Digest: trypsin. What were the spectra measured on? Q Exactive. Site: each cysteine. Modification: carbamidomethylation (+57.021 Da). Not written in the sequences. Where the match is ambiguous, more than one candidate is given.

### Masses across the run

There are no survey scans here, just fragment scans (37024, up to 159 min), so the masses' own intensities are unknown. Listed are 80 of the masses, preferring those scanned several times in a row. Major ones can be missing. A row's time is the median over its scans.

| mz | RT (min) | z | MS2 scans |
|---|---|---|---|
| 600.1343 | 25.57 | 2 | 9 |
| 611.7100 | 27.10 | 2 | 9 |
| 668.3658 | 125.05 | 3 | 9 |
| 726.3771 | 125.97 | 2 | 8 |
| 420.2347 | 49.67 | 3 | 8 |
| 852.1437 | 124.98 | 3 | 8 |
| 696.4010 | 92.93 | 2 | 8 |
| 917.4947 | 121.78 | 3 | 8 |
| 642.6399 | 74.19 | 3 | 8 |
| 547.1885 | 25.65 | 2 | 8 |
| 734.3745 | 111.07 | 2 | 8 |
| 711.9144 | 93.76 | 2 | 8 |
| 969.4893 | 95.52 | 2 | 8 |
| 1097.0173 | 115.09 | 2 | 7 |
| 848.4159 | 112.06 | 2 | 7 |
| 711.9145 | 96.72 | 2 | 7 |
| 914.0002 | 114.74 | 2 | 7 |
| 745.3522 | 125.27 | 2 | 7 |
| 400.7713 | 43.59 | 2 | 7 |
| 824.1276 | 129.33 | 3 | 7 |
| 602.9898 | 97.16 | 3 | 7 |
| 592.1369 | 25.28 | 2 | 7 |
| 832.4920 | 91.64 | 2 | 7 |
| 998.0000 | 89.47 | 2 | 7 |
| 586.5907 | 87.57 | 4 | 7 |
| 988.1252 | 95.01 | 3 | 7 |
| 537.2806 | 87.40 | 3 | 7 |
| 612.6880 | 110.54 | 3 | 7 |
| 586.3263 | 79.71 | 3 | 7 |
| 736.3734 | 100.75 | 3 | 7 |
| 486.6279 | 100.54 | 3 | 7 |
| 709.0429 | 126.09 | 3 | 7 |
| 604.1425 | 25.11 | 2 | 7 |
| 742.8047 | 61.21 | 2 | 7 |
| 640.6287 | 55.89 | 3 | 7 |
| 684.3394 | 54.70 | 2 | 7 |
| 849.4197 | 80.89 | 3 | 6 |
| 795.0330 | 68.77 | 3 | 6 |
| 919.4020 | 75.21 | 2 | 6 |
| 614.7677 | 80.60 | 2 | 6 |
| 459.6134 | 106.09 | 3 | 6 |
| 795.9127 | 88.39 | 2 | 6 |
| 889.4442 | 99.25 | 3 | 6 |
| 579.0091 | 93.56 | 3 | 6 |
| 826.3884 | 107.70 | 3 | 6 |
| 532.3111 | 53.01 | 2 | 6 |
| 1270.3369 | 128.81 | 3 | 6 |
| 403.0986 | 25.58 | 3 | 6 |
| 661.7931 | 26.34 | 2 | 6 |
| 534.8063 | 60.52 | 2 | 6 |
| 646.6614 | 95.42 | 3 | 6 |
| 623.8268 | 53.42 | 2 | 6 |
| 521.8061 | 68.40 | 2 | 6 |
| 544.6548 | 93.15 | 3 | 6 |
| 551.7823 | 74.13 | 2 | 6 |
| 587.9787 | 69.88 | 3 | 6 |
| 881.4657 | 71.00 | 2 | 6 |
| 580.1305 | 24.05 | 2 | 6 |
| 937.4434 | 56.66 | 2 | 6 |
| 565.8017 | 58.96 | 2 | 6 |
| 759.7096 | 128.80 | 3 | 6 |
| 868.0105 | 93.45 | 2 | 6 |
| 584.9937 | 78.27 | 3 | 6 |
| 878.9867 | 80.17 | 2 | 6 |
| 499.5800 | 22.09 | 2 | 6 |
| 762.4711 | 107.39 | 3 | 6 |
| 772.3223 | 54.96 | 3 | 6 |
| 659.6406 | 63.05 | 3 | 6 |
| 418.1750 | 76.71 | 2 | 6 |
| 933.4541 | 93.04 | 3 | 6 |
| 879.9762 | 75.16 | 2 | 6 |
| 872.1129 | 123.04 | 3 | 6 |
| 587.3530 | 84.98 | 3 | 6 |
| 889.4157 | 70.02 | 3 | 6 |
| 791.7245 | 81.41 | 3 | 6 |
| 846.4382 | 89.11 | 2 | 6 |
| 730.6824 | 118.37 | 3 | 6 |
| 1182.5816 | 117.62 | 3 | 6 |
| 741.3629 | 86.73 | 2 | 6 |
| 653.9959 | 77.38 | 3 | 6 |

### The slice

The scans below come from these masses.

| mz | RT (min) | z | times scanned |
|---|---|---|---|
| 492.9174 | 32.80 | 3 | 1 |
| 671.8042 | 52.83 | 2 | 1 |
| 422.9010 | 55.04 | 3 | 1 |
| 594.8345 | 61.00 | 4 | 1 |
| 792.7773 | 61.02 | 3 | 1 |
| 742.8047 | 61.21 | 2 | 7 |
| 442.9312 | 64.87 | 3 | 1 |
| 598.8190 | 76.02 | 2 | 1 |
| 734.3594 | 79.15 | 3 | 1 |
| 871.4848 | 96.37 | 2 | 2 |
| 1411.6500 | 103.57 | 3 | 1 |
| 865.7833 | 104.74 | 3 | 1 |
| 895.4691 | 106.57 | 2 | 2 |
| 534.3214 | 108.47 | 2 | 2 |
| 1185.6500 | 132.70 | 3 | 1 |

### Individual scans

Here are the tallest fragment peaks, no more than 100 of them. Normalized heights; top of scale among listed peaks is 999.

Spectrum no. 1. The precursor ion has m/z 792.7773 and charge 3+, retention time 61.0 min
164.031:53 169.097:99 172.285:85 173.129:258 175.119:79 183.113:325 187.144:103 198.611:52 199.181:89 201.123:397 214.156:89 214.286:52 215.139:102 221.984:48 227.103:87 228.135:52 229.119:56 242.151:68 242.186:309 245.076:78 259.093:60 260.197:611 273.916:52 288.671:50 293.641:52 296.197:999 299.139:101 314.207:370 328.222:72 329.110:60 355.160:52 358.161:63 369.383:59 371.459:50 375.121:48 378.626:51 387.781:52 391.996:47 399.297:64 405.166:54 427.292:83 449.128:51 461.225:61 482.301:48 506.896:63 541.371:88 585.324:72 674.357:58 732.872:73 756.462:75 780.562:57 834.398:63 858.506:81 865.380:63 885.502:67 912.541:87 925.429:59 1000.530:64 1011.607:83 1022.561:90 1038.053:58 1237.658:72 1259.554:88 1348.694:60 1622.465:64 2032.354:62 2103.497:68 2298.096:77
Marked peaks: 260.197 y2; 187.144 y3²⁺; 541.371 y5; 756.462 y7; 885.502 y8; 1022.561 y9; 1237.658 y11; 201.123 b2; 314.207 b3; 427.292 b4; 912.541 b8; 1011.607 b9; 242.186 y2-H2O; 1348.694 y12-NH3; 674.357 y12-H2O²⁺; 183.113 b2-H2O; 296.197 b3-H2O; 173.129 a2; 399.297 a4; 169.097 internal PA; 215.139 internal TI; 228.135 internal VQ; 245.076 internal DE; 328.222 internal TIL; 358.161 internal DEL
Best candidate: VTILKDELVQSQHEQSPAIIK
Confidence in the match: very high, 99%

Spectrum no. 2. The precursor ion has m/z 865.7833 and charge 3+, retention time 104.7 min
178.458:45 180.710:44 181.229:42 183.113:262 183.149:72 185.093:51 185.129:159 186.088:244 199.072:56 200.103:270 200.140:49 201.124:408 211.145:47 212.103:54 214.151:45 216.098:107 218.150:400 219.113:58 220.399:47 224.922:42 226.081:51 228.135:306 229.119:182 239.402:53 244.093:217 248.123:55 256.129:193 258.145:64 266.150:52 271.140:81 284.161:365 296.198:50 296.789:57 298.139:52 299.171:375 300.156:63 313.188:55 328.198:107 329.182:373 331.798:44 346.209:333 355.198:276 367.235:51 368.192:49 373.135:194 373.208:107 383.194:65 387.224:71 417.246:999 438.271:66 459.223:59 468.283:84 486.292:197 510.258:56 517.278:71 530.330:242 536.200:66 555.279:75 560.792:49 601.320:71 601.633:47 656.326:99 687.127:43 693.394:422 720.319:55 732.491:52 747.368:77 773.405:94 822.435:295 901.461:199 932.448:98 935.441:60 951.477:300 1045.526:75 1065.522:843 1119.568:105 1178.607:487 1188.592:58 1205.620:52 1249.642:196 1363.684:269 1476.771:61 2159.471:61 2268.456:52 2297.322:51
Marked peaks: 218.150 y2; 346.209 y3; 417.246 y4; 530.330 y5; 693.394 y6; 822.435 y7; 951.477 y8; 1065.522 y9; 1178.607 y10; 1249.642 y11; 1363.684 y12; 1476.771 y13; 201.124 b2; 373.208 b4; 486.292 b5; 601.320 b6; 773.405 b8; 901.461 b9; 1119.568 b11; 200.140 y2-H2O; 328.198 y3-H2O; 329.182 y3-NH3; 183.113 b2-H2O; 284.161 b3-H2O; 355.198 b4-H2O; 468.283 b5-H2O; 185.129 internal AL; 186.088 internal NA; 200.103 internal AQ; 216.098 internal NE-CO; 219.113 internal FA; 226.081 internal NE-H2O; 228.135 internal IN; 229.119 internal LD; 244.093 internal NE; 271.140 internal AQA; 299.171 internal AIN; 300.156 internal ALD; 313.188 internal IAQ; 373.135 internal NEE; 387.224 internal TTAL; 536.200 internal NEEY
Best candidate: VTTALDTAQFAINAINEEYIAQAK
Confidence in the match: very high, 99%

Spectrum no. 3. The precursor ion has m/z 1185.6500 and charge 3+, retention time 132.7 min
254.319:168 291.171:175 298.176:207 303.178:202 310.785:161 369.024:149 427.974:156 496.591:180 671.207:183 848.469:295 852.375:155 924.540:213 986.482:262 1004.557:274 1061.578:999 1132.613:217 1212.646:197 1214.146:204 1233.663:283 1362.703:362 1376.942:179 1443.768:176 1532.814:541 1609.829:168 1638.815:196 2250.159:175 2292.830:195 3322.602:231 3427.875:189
Marked peaks: 303.178 y2; 848.469 y7; 1004.557 y9; 1061.578 y10; 1132.613 y11; 1233.663 y12; 1362.703 y13; 1532.814 y15; 986.482 b10; 1212.646 b12; 298.176 internal PLS
Best candidate: GDKSEAVADLLLLDVAPLSLGIETAGGVMTSLIQR selected as M+2
Confidence in the match: high, 90%

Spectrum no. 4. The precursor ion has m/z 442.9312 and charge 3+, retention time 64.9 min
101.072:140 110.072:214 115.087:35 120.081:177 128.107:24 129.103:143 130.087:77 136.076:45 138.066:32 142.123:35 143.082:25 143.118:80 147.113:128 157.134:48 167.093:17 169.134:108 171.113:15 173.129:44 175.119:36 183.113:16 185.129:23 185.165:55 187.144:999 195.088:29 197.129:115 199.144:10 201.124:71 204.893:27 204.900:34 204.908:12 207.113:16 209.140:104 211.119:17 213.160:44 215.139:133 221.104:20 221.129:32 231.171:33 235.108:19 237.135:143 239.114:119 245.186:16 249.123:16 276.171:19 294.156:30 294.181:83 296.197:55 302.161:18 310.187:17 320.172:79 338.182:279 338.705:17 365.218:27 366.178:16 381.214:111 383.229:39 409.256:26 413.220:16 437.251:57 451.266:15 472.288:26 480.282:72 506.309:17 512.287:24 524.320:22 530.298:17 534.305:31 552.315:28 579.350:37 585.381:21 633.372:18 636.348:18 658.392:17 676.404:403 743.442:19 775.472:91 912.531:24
Marked peaks: 147.113 y1; 294.181 y2; 381.214 y3; 480.282 y4; 579.350 y5; 676.404 y6; 338.705 y6²⁺; 775.472 y7; 912.531 y8; 215.139 b2; 552.315 b5; 129.103 y1-H2O; 130.087 y1-NH3; 276.171 y2-H2O; 658.392 y6-H2O; 197.129 b2-H2O; 296.197 b3-H2O; 534.305 b5-H2O; 633.372 b6-H2O; 187.144 a2; 524.320 a5; 437.251 prec-NH3³⁺; 173.129 internal VT-CO; 183.113 internal VT-H2O; 185.165 internal LV-CO; 199.144 internal VV; 201.124 internal VT; 207.113 internal SF-CO; 209.140 internal HV-CO; 211.119 internal TH-CO; 213.160 internal LV; 221.104 internal TH-H2O; 235.108 internal SF; 237.135 internal HV; 239.114 internal TH; 320.172 internal VTH-H2O; 338.182 internal VTH; 383.229 internal PVVS; 451.266 internal LVTH; 530.298 internal PVVSF; 110.072 imm(H); 120.081 imm(F)
Best candidate: TLVTHVPVVSFK
Confidence in the match: very high, 99%

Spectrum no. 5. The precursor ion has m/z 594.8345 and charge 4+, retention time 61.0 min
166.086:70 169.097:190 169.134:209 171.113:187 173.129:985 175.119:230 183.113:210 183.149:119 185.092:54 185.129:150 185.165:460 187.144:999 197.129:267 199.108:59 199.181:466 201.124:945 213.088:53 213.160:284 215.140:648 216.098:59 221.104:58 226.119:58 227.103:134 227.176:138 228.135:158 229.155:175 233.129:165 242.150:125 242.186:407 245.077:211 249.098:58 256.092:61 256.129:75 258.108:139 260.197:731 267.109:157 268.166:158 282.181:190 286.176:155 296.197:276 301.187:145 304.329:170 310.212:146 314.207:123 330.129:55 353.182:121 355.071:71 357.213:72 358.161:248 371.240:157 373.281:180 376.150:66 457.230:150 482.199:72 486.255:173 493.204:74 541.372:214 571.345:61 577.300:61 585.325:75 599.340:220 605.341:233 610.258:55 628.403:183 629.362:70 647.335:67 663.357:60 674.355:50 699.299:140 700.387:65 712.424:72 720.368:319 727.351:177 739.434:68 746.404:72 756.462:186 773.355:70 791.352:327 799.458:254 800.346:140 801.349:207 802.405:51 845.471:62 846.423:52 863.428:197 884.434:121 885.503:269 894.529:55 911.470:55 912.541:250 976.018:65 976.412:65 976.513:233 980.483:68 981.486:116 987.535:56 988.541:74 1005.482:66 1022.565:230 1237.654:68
The same neutral mass as scan 1, in a different charge state and at about the same time. The peaks in common include scan 1's b8, y2, y3²⁺, y5, y7, y8, y9 and y11.
Marked peaks: 260.197 y2; 373.281 y3; 187.144 y3²⁺; 541.372 y5; 628.403 y6; 756.462 y7; 885.503 y8; 1022.565 y9; 1237.654 y11; 911.470 y16²⁺; 201.124 b2; 314.207 b3; 799.458 b7; 912.541 b8; 242.186 y2-H2O; 739.434 y7-NH3; 674.355 y12-H2O²⁺; 183.113 b2-H2O; 296.197 b3-H2O; 894.529 b8-H2O; 605.341 b11-NH3²⁺; 173.129 a2; 256.129 internal SPA; 282.181 internal PAI; 357.213 internal LKD; 358.161 internal DEL; 457.230 internal DELV; 482.199 internal SQHE; 486.255 internal LKDE
Best candidate: VTILKDELVQSQHEQSPAIIK
Confidence in the match: very high, 99%

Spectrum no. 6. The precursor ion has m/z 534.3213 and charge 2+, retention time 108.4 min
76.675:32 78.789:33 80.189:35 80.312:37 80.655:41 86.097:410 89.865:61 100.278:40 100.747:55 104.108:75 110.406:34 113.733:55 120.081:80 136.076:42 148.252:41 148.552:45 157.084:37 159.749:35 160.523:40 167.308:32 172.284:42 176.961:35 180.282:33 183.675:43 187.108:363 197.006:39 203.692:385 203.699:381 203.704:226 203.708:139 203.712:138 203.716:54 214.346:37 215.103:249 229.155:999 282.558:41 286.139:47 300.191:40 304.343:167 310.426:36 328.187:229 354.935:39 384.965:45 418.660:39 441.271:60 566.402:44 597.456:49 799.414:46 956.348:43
Marked peaks: 229.155 y2; 300.191 y3; 215.103 b2; 328.187 b3; 441.271 b4; 187.108 a2; 286.139 internal DVA; 86.097 imm(L/I)
Best candidate: DVLLLDVAPL
Confidence in the match: very high, 98%

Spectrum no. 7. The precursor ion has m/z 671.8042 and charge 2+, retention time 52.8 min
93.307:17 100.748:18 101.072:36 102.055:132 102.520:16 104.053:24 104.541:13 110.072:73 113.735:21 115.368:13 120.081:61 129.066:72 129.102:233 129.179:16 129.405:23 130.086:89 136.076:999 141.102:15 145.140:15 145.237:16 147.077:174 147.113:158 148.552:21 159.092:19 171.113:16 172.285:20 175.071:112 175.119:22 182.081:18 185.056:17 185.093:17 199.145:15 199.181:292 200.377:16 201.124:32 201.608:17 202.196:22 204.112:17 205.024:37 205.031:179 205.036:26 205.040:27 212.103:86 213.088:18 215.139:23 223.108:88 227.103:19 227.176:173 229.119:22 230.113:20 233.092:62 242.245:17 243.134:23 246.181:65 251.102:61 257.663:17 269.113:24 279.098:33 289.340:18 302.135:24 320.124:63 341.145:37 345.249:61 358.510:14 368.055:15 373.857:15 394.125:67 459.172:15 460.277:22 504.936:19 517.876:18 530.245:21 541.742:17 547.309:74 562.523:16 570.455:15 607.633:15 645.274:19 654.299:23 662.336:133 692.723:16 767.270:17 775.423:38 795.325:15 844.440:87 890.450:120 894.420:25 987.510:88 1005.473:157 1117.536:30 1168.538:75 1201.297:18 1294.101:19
Marked peaks: 147.113 y1; 246.181 y2; 345.249 y3; 460.277 y4; 547.309 y5; 662.336 y6; 775.423 y7; 890.450 y8; 1005.473 y9; 1168.538 y10; 175.071 b2; 129.102 y1-H2O; 130.086 y1-NH3; 320.124 b3-H2O; 147.077 a2; 199.145 internal VV; 201.124 internal DL-CO; 223.108 internal SY-CO; 229.119 internal DL; 233.092 internal SY-H2O; 251.102 internal SY; 279.098 internal YD; 302.135 internal SDV; 394.125 internal YDD; 459.172 internal DDLD; 136.076 imm(Y)
Best candidate: SSYDDLDSDVVK
Confidence in the match: very high, 99%

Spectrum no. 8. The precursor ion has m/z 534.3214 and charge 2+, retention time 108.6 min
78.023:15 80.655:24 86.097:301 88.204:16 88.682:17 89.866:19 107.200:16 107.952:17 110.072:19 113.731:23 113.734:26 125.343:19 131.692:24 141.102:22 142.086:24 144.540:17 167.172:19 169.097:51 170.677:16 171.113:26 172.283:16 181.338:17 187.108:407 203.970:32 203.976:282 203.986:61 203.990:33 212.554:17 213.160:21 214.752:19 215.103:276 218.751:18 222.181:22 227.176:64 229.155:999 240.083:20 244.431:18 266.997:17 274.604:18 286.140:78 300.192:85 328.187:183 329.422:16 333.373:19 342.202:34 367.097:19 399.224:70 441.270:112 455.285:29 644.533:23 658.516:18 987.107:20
Same precursor as scan 6 and at about the same time. The peaks in common include that scan's b2, b3, b4, y2 and y3.
Marked peaks: 229.155 y2; 300.192 y3; 215.103 b2; 328.187 b3; 441.270 b4; 187.108 a2; 141.102 internal AP-CO; 169.097 internal AP; 171.113 internal VA; 213.160 internal VL; 227.176 internal LL; 286.140 internal DVA; 342.202 internal LLD; 399.224 internal LDVA; 455.285 internal LLLD; 86.097 imm(L/I)
Best candidate: DVLLLDVAPL
Confidence in the match: very high, 98%

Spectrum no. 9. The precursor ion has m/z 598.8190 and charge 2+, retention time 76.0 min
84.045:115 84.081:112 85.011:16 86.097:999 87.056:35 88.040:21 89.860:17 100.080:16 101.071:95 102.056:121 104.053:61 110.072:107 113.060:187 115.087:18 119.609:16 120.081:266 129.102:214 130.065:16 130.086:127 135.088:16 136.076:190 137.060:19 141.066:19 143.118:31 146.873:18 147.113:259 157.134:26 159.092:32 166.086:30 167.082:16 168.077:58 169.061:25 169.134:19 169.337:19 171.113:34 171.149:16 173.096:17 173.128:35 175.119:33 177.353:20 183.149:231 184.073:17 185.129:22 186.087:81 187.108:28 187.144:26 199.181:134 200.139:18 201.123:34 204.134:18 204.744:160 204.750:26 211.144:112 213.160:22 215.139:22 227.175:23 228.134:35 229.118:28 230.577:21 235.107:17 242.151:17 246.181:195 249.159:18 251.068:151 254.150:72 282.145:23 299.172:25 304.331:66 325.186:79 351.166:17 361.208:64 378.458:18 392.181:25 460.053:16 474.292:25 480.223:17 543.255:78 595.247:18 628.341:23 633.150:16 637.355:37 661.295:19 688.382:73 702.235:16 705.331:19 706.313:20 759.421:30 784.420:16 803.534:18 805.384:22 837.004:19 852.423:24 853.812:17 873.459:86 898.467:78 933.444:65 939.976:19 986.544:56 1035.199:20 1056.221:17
Marked peaks: 147.113 y1; 246.181 y2; 361.208 y3; 474.292 y4; 637.355 y5; 784.420 y6; 898.467 y7; 186.087 b2; 299.172 b3; 129.102 y1-H2O; 130.086 y1-NH3; 168.077 b2-H2O; 169.061 b2-NH3; 282.145 b3-NH3; 543.255 b5-NH3; 705.331 b6-H2O; 706.313 b6-NH3; 933.444 b8-H2O; 101.071 a1; 143.118 internal GI-CO; 171.113 internal GI; 200.139 internal IN-CO; 201.123 internal LD-CO; 228.134 internal IN; 229.118 internal LD; 392.181 internal YLD; 84.045 imm(Q-NH3); 84.081 imm(K-NH3); 86.097 imm(L/I); 87.056 imm(N); 88.040 imm(D); 120.081 imm(F); 136.076 imm(Y)
Best candidate: QGINFYLDVK
Confidence in the match: very high, 99%

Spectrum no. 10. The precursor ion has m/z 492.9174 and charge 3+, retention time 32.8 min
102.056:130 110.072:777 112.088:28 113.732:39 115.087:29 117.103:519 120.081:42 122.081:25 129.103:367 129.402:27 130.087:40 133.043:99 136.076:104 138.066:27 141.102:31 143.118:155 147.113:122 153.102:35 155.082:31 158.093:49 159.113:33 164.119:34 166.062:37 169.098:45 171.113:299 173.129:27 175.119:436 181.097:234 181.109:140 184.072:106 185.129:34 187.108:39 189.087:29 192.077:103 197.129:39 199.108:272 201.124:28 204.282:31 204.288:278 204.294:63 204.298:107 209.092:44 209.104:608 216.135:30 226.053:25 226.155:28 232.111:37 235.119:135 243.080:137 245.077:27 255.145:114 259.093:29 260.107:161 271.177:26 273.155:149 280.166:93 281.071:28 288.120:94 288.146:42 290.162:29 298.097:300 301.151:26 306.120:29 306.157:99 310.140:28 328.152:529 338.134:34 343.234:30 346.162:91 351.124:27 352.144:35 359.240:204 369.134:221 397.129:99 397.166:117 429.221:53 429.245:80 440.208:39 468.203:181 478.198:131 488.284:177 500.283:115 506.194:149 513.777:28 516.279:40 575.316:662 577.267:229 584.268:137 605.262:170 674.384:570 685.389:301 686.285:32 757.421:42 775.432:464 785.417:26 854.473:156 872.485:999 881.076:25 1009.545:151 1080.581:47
Marked peaks: 175.119 y1; 359.240 y3; 488.284 y4; 575.316 y5; 674.384 y6; 775.432 y7; 872.485 y8; 1009.545 y9; 1080.581 y10; 260.107 b2; 397.166 b3; 468.203 b4; 605.262 b5; 158.093 y1-NH3; 271.177 y2-NH3; 757.421 y7-H2O; 854.473 y8-H2O; 232.111 a2; 440.208 a4; 577.267 a5; 288.120 internal SEA; 306.157 internal AHP; 346.162 internal HAH; 369.134 internal CHA; 506.194 internal CHAH; 102.056 imm(E); 110.072 imm(H); 112.088 imm(R-NH3); 133.043 imm(C(cam))
Best candidate: VCHAHPTVSEALR
Confidence in the match: very high, 99%

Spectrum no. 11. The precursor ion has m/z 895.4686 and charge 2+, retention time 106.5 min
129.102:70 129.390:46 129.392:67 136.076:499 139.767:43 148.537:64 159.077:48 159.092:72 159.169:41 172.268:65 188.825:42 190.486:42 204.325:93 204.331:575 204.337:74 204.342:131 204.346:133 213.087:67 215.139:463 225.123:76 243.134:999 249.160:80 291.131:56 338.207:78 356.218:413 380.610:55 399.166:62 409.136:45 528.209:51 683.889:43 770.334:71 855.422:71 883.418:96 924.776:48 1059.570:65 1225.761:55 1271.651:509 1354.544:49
Marked peaks: 1059.570 y8; 1271.651 y10; 243.134 b2; 356.218 b3; 129.102 y1-H2O; 225.123 b2-H2O; 338.207 b3-H2O; 215.139 a2; 213.087 internal PD; 399.166 internal PDW; 528.209 internal PDWE; 770.334 internal PDWEEL; 136.076 imm(Y); 159.092 imm(W)
Best candidate: ELLYPDWEELLLEK
Confidence in the match: moderate, 70%
Also possible: none of these [very low, 30%]

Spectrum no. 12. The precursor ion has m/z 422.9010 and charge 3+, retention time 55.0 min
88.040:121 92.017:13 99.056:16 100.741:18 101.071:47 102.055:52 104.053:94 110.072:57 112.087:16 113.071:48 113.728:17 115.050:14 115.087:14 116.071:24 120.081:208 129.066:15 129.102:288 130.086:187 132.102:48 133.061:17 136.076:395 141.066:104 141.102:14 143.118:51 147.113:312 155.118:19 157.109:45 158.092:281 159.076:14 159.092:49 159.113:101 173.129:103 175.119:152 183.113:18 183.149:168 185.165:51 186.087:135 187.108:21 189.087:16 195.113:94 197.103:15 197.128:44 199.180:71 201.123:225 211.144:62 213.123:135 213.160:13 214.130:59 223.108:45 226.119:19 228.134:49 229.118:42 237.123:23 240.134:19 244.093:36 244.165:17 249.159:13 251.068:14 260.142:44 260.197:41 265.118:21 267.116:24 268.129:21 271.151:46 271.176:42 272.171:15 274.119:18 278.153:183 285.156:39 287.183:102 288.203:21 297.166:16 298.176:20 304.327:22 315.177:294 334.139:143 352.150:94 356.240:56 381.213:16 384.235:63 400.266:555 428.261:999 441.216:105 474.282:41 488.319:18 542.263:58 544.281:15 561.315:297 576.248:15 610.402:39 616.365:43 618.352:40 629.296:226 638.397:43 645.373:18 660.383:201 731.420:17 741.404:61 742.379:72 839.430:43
Marked peaks: 147.113 y1; 278.153 y2; 441.216 y3; 542.263 y4; 629.296 y5; 742.379 y6; 839.430 y7; 214.130 b2; 315.177 b3; 158.092 b3²⁺; 428.261 b4; 638.397 b6; 129.102 y1-H2O; 130.086 y1-NH3; 260.142 y2-H2O; 197.103 b2-NH3; 99.056 b2-NH3²⁺; 297.166 b3-H2O; 287.183 a3; 400.266 a4; 610.402 a6; 141.066 internal GT-H2O; 159.076 internal GT; 173.129 internal LS-CO; 183.113 internal LS-H2O; 183.149 internal IP-CO; 189.087 internal ST; 201.123 internal LS; 211.144 internal IP; 237.123 internal TY-CO; 265.118 internal TY; 298.176 internal PLS; 334.139 internal STY-H2O; 352.150 internal STY; 104.053 imm(M); 112.087 imm(R-NH3); 136.076 imm(Y)
Best candidate: RGTIPLSTYMK
Confidence in the match: very high, 99%

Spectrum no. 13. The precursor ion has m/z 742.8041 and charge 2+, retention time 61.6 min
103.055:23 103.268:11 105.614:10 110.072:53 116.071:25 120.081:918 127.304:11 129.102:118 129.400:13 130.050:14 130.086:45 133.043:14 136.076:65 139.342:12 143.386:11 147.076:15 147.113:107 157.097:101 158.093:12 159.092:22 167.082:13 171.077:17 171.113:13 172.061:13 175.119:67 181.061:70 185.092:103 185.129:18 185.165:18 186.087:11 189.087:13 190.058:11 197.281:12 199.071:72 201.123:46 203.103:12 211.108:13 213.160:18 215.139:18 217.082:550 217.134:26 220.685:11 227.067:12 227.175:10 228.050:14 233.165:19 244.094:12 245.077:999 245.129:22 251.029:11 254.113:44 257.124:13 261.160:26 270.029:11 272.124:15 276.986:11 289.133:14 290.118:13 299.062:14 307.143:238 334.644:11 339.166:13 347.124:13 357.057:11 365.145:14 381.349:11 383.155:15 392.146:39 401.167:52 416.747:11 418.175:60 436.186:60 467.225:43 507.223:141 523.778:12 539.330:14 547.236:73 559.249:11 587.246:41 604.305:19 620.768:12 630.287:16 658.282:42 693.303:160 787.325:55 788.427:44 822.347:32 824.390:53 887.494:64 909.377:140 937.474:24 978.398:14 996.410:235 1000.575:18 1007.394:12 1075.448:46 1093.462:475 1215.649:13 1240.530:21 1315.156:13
Marked peaks: no ion series assigned
Best candidate: none found

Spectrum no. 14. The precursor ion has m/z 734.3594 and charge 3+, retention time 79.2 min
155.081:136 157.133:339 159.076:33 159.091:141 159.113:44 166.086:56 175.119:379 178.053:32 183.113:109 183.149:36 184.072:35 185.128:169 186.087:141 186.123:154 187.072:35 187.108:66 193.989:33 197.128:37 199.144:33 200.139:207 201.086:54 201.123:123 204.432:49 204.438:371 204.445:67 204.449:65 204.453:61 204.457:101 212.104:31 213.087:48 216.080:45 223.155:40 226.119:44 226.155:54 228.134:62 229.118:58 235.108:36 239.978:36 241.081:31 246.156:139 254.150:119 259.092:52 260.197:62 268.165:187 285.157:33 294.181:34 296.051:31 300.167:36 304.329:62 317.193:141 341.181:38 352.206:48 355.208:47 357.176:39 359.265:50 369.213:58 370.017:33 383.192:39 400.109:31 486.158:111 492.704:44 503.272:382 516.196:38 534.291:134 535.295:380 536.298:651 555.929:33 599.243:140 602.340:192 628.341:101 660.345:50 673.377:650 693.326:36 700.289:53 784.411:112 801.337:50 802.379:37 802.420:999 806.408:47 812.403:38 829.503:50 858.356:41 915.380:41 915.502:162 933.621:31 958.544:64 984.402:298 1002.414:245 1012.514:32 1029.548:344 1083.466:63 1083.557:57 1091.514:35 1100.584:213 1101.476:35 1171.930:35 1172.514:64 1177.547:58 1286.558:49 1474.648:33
Marked peaks: 175.119 y1; 246.156 y2; 317.193 y3; 503.272 y4; 602.340 y5; 673.377 y6; 802.420 y7; 915.502 y8; 1029.548 y9; 1100.584 y10; 486.158 b4; 599.243 b5; 700.289 b6; 801.337 b7; 858.356 b8; 915.380 b9; 1002.414 b10; 1101.476 b11; 1172.514 b12; 1286.558 b13; 300.167 y3-NH3; 784.411 y7-H2O; 1012.514 y9-NH3; 1083.557 y10-NH3; 984.402 b10-H2O; 492.704 b10-H2O²⁺; 1083.466 b11-H2O; 159.076 internal TG; 159.113 internal SV-CO; 186.087 internal AN; 187.108 internal SV; 200.139 internal NI-CO; 201.086 internal EA; 228.134 internal NI; 285.157 internal VAN; 357.176 internal NIE; 159.091 imm(W)
Best candidate: CMGHLTTGGSVANIEAVWAAR
Confidence in the match: very high, 99%

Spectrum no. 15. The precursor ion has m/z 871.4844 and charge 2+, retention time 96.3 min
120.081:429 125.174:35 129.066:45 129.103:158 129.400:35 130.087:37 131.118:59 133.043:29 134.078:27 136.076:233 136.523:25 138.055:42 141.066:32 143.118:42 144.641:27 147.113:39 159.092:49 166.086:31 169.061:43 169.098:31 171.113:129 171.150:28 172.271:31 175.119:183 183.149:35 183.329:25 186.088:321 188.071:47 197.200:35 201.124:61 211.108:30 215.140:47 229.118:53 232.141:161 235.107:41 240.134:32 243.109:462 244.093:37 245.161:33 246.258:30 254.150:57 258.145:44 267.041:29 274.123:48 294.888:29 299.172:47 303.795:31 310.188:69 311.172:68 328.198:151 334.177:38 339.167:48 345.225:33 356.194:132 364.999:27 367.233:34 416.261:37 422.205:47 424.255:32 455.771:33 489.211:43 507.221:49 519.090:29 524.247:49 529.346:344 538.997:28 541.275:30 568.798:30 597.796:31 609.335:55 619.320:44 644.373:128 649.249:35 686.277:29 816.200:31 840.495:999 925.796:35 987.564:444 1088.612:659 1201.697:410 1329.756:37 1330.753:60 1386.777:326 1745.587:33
Marked peaks: 175.119 y1; 232.141 y2; 345.225 y3; 416.261 y4; 529.346 y5; 644.373 y6; 840.495 y8; 987.564 y9; 1088.612 y10; 1201.697 y11; 1329.756 y12; 1386.777 y13; 186.088 b2; 243.109 b3; 356.194 b4; 541.275 b6; 328.198 y3-NH3; 169.061 b2-NH3; 339.167 b4-NH3; 524.247 b6-NH3; 143.118 internal GL-CO; 171.113 internal GL; 201.124 internal DL-CO; 215.140 internal LT; 229.118 internal DL; 299.172 internal QGL; 120.081 imm(F); 1330.753 y12+i
Best candidate: GQGLGQLTFPVDLAIGR
Confidence in the match: very high, 99%

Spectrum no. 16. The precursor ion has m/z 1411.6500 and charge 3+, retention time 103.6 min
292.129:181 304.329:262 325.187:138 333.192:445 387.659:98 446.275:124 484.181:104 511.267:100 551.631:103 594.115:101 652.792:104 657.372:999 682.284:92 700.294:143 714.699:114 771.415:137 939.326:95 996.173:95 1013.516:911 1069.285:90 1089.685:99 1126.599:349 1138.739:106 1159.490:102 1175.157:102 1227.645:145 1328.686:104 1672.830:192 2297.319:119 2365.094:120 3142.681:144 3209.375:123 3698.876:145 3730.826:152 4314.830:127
Marked peaks: 333.192 y2; 446.275 y3; 657.372 y5; 771.415 y6; 1013.516 y9; 1126.599 y10; 1227.645 y11; 1328.686 y12; 1672.830 y15; 700.294 b6; 682.284 b6-H2O; 325.187 internal PNL; 511.267 internal PNLW
Best candidate: QSFSSYPGTLTSGDDFYMLSSGMVSQETTIGNANPNLWK selected as M+2
Confidence in the match: high, 90%

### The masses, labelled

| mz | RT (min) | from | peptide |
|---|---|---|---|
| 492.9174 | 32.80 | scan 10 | VCHAHPTVSEALR |
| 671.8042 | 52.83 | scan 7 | SSYDDLDSDVVK |
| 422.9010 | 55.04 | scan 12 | RGTIPLSTYMK |
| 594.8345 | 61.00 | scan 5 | VTILKDELVQSQHEQSPAIIK |
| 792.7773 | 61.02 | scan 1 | VTILKDELVQSQHEQSPAIIK |
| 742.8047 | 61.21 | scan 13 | not assigned |
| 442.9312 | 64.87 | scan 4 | TLVTHVPVVSFK |
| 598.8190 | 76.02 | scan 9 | QGINFYLDVK |
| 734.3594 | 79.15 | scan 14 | CMGHLTTGGSVANIEAVWAAR |
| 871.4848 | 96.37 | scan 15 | GQGLGQLTFPVDLAIGR |
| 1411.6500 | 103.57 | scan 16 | QSFSSYPGTLTSGDDFYMLSSGMVSQETTIGNANPNLWK selected as M+2 |
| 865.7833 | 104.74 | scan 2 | VTTALDTAQFAINAINEEYIAQAK |
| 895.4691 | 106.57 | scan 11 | ELLYPDWEELLLEK (uncertain) |
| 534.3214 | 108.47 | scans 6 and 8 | DVLLLDVAPL |
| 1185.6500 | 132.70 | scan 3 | GDKSEAVADLLLLDVAPLSLGIETAGGVMTSLIQR selected as M+2 |